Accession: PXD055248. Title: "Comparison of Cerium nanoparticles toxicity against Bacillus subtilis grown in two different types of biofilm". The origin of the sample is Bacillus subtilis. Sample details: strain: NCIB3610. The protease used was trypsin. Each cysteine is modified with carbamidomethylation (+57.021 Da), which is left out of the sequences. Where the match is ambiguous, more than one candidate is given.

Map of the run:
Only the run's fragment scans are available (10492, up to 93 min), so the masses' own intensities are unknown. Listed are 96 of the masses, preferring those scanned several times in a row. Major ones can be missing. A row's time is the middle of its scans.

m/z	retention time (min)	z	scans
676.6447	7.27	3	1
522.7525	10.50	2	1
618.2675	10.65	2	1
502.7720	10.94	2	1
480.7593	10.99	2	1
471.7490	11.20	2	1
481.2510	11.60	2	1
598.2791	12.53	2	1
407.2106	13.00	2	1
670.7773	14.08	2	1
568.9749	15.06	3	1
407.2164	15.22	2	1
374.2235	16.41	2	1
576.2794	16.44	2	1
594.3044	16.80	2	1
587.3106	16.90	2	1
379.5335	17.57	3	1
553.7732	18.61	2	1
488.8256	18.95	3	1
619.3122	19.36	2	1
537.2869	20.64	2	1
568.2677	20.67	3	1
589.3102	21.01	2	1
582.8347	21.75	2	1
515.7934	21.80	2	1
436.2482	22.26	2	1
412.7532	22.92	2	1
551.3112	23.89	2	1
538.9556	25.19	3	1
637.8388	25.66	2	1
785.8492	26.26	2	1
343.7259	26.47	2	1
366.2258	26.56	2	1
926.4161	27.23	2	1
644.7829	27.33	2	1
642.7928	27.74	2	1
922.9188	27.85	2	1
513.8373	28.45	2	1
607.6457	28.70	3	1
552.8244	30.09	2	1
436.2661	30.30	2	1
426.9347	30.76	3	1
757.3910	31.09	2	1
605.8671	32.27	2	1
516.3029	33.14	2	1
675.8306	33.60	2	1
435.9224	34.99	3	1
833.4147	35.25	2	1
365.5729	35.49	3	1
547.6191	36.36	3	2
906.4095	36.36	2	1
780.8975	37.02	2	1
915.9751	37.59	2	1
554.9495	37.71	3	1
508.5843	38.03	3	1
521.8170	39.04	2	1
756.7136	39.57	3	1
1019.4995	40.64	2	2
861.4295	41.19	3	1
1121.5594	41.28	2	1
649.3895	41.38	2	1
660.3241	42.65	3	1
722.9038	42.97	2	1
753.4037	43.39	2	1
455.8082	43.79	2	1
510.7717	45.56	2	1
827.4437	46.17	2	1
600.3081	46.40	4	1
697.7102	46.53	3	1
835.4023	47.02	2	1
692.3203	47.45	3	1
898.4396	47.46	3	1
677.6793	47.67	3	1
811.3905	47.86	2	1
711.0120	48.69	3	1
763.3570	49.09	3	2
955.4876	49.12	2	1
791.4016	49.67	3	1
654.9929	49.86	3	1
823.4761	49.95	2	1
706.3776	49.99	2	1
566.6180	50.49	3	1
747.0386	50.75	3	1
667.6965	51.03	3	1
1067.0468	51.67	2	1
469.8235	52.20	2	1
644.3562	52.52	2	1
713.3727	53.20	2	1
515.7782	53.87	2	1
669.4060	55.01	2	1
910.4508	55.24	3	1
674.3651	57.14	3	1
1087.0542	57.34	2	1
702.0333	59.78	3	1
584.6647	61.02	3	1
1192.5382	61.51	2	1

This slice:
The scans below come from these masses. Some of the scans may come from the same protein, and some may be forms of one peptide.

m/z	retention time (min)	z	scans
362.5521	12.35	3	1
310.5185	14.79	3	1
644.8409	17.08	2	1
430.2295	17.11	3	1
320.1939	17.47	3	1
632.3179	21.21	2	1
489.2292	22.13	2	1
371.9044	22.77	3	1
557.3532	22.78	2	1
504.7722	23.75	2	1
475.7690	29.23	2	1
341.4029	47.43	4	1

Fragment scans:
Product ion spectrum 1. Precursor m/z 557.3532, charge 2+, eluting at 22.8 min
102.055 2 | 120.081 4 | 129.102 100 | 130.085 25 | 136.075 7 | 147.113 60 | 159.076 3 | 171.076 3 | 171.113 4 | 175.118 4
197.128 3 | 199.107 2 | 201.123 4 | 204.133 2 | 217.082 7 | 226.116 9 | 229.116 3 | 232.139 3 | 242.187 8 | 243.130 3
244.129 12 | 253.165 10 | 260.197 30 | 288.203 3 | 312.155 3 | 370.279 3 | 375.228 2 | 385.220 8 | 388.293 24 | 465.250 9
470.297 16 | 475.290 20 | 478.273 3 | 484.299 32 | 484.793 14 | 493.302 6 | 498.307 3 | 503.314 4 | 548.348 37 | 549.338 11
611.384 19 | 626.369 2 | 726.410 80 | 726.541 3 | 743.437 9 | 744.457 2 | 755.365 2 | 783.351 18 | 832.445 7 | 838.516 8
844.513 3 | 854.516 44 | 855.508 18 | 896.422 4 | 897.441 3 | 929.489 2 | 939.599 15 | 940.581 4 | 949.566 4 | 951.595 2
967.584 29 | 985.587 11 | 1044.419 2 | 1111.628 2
Peaks accounted for: 129.10: y1-H2O; 130.09: y1-NH3; 147.11: y1; 201.12: internal-DI-CO; 229.12: internal-DI; 242.19: y2-H2O; 244.13: internal-DK; 253.17: b2-NH3; 260.20: y2; 370.28: y3-H2O; 385.22: b3; 388.29: y3; 470.30: internal-IIDK; 475.29: b8-H2O²⁺; 484.30: b8²⁺; 498.31: b4; 503.31: y4; 548.35: prec-H2O²⁺; 611.38: b5; 726.41: b6; 844.51: y7; 854.52: b7; 939.60: a8; 949.57: b8-H2O; 967.58: b8
Rank 1: IRDIIDKLK
ID confidence: secure
From: Small ribosomal subunit protein uS13 (rpsM, P20282)

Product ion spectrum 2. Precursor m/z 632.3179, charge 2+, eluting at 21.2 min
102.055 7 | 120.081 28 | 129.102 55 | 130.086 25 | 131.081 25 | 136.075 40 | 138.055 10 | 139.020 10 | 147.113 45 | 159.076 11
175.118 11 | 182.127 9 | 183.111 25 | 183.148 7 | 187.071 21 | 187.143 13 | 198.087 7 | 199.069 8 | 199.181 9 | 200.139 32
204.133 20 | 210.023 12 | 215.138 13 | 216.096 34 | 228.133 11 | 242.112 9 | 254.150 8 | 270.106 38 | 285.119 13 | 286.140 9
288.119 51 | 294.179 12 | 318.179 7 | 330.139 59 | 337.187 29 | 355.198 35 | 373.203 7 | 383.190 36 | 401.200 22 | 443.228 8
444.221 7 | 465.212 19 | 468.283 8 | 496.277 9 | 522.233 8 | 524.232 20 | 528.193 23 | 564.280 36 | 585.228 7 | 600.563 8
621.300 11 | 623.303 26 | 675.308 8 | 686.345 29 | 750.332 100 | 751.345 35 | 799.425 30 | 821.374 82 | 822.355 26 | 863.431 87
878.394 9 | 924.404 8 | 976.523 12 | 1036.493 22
Peaks accounted for: none made
Rank 1: not identified

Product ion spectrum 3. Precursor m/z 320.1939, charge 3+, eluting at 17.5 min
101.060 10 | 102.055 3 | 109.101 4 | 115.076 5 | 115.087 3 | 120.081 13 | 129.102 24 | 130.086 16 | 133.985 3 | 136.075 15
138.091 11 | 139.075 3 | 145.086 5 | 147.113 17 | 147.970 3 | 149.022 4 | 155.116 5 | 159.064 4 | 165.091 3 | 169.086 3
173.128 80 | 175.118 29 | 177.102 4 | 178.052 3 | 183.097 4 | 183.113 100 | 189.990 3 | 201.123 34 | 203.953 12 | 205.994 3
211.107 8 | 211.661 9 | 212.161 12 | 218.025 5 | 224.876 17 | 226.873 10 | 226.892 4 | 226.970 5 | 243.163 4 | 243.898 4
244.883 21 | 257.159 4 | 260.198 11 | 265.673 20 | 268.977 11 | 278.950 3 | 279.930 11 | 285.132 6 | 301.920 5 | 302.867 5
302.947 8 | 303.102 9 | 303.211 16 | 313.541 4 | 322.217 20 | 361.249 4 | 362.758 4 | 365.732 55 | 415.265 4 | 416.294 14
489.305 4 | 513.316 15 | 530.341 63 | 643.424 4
Peaks accounted for: 102.06: a1; 175.12: y1; 201.12: a2; 211.11: b2-H2O; 257.16: y4-NH3²⁺; 265.67: y4²⁺; 303.21: y2; 322.22: y5²⁺; 365.73: y6²⁺; 415.27: y7²⁺; 416.29: y3; 513.32: y4-NH3; 530.34: y4; 643.42: y5
Rank 1: EVSLNIKR
ID confidence: secure
From: Small ribosomal subunit protein uS13 (rpsM, P20282)

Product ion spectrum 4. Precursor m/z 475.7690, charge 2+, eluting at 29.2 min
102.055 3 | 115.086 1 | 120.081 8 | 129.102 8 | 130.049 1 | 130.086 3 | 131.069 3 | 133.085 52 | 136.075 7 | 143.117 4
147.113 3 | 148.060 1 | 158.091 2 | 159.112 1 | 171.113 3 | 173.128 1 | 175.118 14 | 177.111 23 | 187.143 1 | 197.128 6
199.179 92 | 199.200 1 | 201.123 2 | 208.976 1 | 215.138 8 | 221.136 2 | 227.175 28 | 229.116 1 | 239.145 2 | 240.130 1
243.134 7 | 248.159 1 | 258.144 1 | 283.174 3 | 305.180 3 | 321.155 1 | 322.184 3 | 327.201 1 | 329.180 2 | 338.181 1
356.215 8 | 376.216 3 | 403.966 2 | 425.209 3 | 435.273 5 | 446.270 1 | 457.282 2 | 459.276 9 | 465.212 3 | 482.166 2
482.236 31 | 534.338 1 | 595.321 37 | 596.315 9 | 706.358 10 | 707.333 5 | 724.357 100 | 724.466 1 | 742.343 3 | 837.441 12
Peaks accounted for: 102.06: immonium E; 136.08: immonium Y; 143.12: internal-IG-CO; 158.09: y1-NH3; 171.11: internal-IG; 175.12: y1; 199.18: a2; 215.14: internal-IE-CO; 227.18: b2; 243.13: internal-IE; 258.14: internal-IGS; 321.16: y2-NH3; 338.18: y2; 356.22: b3; 425.21: y3; 465.21: y4-NH3; 482.24: y4; 595.32: y5; 706.36: y6-H2O; 707.33: y6-NH3; 724.36: y6; 837.44: y7
Rank 1: LIEIGSYR
ID confidence: secure
From: Small ribosomal subunit protein uS13 (rpsM, P20282)

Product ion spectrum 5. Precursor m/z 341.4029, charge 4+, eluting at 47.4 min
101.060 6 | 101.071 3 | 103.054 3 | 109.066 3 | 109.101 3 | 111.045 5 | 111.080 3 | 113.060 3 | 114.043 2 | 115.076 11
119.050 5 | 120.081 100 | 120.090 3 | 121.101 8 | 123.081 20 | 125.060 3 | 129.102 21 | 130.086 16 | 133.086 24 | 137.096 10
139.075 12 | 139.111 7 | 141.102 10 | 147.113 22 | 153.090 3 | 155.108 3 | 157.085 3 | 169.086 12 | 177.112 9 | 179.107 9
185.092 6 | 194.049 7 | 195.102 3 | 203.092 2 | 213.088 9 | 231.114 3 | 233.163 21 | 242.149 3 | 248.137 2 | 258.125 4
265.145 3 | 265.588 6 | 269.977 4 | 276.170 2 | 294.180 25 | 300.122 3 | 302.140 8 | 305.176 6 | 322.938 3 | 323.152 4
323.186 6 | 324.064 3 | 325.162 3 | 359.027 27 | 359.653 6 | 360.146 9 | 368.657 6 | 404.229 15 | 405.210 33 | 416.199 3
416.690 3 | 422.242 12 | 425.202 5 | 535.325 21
Peaks accounted for: none made
Rank 1: no reliable match

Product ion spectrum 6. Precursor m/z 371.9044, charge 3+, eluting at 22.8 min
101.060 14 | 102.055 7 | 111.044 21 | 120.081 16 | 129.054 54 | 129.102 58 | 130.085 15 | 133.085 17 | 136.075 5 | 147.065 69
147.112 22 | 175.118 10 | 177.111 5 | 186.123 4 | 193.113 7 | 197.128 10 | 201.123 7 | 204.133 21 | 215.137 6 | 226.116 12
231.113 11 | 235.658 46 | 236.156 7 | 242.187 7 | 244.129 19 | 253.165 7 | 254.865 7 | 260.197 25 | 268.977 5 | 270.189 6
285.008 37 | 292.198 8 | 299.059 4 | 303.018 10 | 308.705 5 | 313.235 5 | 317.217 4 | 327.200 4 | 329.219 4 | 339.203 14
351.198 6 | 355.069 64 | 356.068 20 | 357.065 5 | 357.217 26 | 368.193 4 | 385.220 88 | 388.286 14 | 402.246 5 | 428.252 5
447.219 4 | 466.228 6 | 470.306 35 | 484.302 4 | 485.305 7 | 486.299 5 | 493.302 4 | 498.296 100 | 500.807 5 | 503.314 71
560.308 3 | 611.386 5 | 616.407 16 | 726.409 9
The same neutral mass as scan 1, at another charge and at about the same time. Shared peaks include scan 1's b4, b5, b6, b8²⁺, y1, y2, y3 and y4.
Peaks accounted for: 129.10: y1-H2O; 130.09: y1-NH3; 147.11: y1; 193.11: b3²⁺; 242.19: y2-H2O; 253.17: b2-NH3; 260.20: y2; 270.19: b2; 308.71: y5²⁺; 357.22: a3; 368.19: b3-NH3; 385.22: b3; 388.29: y3; 470.31: a4; 484.30: b8²⁺; 485.31: y4-H2O; 486.30: y4-NH3; 498.30: b4; 500.81: y8²⁺; 503.31: y4; 611.39: b5; 616.41: y5; 726.41: b6
Rank 1: IRDIIDKLK
ID confidence: secure
From: Small ribosomal subunit protein uS13 (rpsM, P20282)

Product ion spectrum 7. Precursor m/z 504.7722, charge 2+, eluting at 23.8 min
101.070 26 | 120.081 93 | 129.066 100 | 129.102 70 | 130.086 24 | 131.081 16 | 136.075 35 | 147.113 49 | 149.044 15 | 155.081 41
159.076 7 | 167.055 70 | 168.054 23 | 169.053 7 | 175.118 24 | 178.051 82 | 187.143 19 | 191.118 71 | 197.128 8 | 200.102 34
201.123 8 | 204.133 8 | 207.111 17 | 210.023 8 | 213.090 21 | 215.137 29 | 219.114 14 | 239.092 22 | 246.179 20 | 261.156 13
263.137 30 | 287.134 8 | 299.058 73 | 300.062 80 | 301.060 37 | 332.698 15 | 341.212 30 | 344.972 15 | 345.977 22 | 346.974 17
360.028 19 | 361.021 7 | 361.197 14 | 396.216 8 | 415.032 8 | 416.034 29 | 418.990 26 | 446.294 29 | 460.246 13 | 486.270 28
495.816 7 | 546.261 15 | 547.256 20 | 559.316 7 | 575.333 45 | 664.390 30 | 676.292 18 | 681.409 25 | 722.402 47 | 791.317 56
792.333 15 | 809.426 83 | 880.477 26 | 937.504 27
Peaks accounted for: 101.07: a2; 120.08: immonium F; 129.07: b2; 129.10: y1-H2O; 130.09: y1-NH3; 147.11: y1; 200.10: b3; 246.18: y2; 287.13: b4; 396.22: y7-H2O²⁺; 446.29: y4; 460.25: y9-H2O²⁺; 575.33: y5; 722.40: y6; 809.43: y7; 880.48: y8; 937.50: y9
Rank 1: AGASFETVVK
ID confidence: secure
From: 2-iminobutanoate/2-iminopropanoate deaminase (ridA, P37552)

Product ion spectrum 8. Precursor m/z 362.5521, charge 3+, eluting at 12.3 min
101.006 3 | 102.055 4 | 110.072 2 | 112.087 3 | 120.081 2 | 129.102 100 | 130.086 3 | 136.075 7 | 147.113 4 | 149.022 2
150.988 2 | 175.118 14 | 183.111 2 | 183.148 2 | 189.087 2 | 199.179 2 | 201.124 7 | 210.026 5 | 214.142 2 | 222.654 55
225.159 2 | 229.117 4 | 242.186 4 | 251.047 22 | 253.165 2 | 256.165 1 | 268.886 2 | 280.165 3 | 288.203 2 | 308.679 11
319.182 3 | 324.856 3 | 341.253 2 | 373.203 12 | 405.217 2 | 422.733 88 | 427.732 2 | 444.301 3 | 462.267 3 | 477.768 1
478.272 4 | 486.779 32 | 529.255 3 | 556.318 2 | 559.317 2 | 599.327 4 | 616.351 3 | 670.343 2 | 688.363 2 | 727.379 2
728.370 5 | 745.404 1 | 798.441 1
Peaks accounted for: 102.06: immonium E; 112.09: immonium R-NH3; 175.12: y1; 201.12: internal-VE-CO; 214.14: y3-NH3²⁺; 222.65: y3²⁺; 225.16: b2-NH3; 229.12: internal-VE; 242.19: b2; 280.17: y4²⁺; 308.68: y5²⁺; 324.86: y8³⁺; 341.25: b3; 373.20: y6²⁺; 422.73: y7²⁺; 444.30: y3; 478.27: y8-NH3²⁺; 486.78: y8²⁺; 599.33: y5-NH3; 616.35: y5; 727.38: y6-H2O; 728.37: y6-NH3
Rank 1: LKVEGDLRR
ID confidence: secure
From: Small ribosomal subunit protein uS13 (rpsM, P20282)

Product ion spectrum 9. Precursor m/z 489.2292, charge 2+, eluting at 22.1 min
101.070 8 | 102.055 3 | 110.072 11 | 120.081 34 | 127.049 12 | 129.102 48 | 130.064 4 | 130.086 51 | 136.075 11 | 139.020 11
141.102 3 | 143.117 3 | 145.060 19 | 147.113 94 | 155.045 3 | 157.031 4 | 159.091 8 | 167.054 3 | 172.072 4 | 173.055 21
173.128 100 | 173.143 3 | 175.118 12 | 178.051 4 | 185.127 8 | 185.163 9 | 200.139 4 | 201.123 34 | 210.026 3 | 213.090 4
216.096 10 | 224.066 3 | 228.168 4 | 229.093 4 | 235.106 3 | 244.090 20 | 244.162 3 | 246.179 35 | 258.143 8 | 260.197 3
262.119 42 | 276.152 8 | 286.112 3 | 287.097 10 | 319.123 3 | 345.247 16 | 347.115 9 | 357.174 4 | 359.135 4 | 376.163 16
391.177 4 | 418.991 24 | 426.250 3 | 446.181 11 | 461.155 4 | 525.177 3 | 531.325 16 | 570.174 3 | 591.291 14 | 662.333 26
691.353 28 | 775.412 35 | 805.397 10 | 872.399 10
Peaks accounted for: 129.10: y1-H2O; 130.09: y1-NH3; 145.06: a2; 147.11: y1; 155.05: b2-H2O; 159.09: immonium W; 173.06: b2; 228.17: y2-H2O; 246.18: y2; 287.10: b3; 345.25: y3; 446.18: internal-CWV; 461.16: internal-NCW; 531.33: y4; 691.35: y5; 805.40: y6
Rank 1: DGNCWVVK
ID confidence: secure
From: Spore gernimation protein GerQ (QL281_09500, A0AAP2M3T7)
Likely interfering peptide: TVIASLDEK (2+), giving 201.12: b2; 276.15: y2; 391.18: y3; 591.29: y5; 662.33: y6; 775.41: y7

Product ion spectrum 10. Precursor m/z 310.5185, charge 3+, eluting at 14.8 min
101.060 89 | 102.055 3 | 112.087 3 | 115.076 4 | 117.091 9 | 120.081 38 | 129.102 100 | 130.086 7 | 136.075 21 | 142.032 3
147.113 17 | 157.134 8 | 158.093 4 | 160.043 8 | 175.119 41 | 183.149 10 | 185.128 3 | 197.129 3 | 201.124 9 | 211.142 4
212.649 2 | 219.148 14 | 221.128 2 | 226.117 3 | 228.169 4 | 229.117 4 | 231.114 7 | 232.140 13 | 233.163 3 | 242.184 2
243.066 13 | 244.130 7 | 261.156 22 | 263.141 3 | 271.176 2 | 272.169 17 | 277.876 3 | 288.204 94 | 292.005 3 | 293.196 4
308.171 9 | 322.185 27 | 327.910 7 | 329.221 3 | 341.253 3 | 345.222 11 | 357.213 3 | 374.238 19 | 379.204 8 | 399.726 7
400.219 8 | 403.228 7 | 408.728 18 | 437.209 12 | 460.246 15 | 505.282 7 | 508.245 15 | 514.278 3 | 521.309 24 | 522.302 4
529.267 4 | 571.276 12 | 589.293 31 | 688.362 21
Relative to scan 8, this peptide measures about 156.10 Da lighter. The peaks in common include that scan's b2, b3 and y1. Shifted by that mass, divided by the ion's charge: scan 8's y3 to 288.20 (y2 here), y5 to 460.25 (y4 here), y8²⁺ to 408.73 (y7²⁺ here).
Peaks accounted for: 102.06: immonium E; 112.09: immonium R-NH3; 158.09: y1-NH3; 175.12: y1; 242.18: b2; 271.18: y2-NH3; 288.20: y2; 341.25: b3; 357.21: internal-KVE; 399.73: y7-H2O²⁺; 400.22: y7-NH3²⁺; 403.23: y3; 408.73: y7²⁺; 460.25: y4; 571.28: y5-H2O; 589.29: y5; 688.36: y6
Rank 1: LKVEGDLR
ID confidence: secure
From: Small ribosomal subunit protein uS13 (rpsM, P20282)

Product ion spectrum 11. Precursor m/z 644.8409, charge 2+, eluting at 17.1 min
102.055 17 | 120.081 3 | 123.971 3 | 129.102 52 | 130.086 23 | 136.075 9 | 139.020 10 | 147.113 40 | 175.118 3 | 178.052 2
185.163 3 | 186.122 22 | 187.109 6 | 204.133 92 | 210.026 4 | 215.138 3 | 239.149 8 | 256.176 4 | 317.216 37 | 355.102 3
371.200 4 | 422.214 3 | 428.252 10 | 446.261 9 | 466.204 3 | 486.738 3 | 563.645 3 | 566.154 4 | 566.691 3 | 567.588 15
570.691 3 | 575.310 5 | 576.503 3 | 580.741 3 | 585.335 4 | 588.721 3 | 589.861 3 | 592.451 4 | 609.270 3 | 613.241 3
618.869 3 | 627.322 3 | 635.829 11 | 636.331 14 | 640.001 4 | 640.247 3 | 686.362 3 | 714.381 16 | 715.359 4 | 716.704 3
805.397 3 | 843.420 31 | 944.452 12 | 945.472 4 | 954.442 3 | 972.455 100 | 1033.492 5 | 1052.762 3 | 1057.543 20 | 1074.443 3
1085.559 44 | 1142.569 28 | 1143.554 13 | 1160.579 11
Peaks accounted for: 102.06: immonium E; 129.10: y1-H2O; 130.09: y1-NH3; 147.11: y1; 186.12: y2-H2O; 187.11: y2-NH3; 204.13: y2; 215.14: internal-LT; 239.15: b2-NH3; 256.18: b2; 317.22: y3; 371.20: b3; 422.21: b7²⁺; 428.25: y4-H2O; 446.26: y4; 486.74: b8²⁺; 575.31: y5; 585.34: b5; 635.83: prec-H2O²⁺; 636.33: prec-NH3²⁺; 714.38: b6; 805.40: y7; 843.42: b7; 954.44: b8-H2O; 972.46: b8; 1033.49: y9; 1085.56: b9; 1142.57: b10
Rank 1: VRDLTEEELGK
ID confidence: secure
From: Small ribosomal subunit protein uS13 (rpsM, P20282)

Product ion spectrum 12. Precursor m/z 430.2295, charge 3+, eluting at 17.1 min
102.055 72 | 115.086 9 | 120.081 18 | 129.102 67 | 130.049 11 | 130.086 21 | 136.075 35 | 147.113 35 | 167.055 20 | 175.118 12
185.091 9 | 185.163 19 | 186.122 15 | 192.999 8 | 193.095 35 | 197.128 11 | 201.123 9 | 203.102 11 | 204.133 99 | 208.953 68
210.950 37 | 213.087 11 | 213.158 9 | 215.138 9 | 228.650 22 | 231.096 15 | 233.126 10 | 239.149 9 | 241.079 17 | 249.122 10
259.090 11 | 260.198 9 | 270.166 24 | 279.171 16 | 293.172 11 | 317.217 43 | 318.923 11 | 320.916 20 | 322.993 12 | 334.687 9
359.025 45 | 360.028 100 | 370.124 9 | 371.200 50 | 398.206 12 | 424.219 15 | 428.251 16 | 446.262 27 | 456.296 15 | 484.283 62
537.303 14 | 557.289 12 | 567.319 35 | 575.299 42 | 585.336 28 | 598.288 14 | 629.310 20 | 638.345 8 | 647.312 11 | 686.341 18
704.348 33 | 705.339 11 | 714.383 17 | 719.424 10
The same neutral mass as scan 11, at another charge and at about the same time. The peaks in common include that scan's b3, b5, b6, y1, y2, y3, y4 and y5.
Peaks accounted for: 102.06: immonium E; 120.08: b2-NH3²⁺; 129.10: y1-H2O; 130.09: y1-NH3; 147.11: y1; 186.12: y2-H2O; 204.13: y2; 239.15: b2-NH3; 293.17: b5²⁺; 317.22: y3; 371.20: b3; 424.22: prec-H2O³⁺; 428.25: y4-H2O; 446.26: y4; 456.30: a4; 484.28: b4; 557.29: y5-H2O; 567.32: b5-H2O; 575.30: y5; 585.34: b5; 686.34: y6-H2O; 704.35: y6; 714.38: b6
Rank 1: VRDLTEEELGK
ID confidence: secure
From: Small ribosomal subunit protein uS13 (rpsM, P20282)

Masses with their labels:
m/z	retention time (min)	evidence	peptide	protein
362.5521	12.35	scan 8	LKVEGDLRR	rpsM
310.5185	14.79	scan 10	LKVEGDLR	rpsM
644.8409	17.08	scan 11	VRDLTEEELGK	rpsM
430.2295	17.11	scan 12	VRDLTEEELGK	rpsM
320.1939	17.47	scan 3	EVSLNIKR	rpsM
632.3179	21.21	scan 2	unknown	-
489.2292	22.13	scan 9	DGNCWVVK	Spore gernimation protein GerQ (A0AAP2M3T7)
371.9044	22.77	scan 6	IRDIIDKLK	rpsM
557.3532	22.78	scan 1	IRDIIDKLK	rpsM
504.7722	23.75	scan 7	AGASFETVVK	ridA
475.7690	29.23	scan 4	LIEIGSYR	rpsM
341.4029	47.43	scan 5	unknown	-

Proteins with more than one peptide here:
- Scans 1, 3, 4, 6, 8, 10, 11 and 12: 6 peptides of Small ribosomal subunit protein uS13 (rpsM, P20282). These scans cover residues 45-87 of its 121 residues.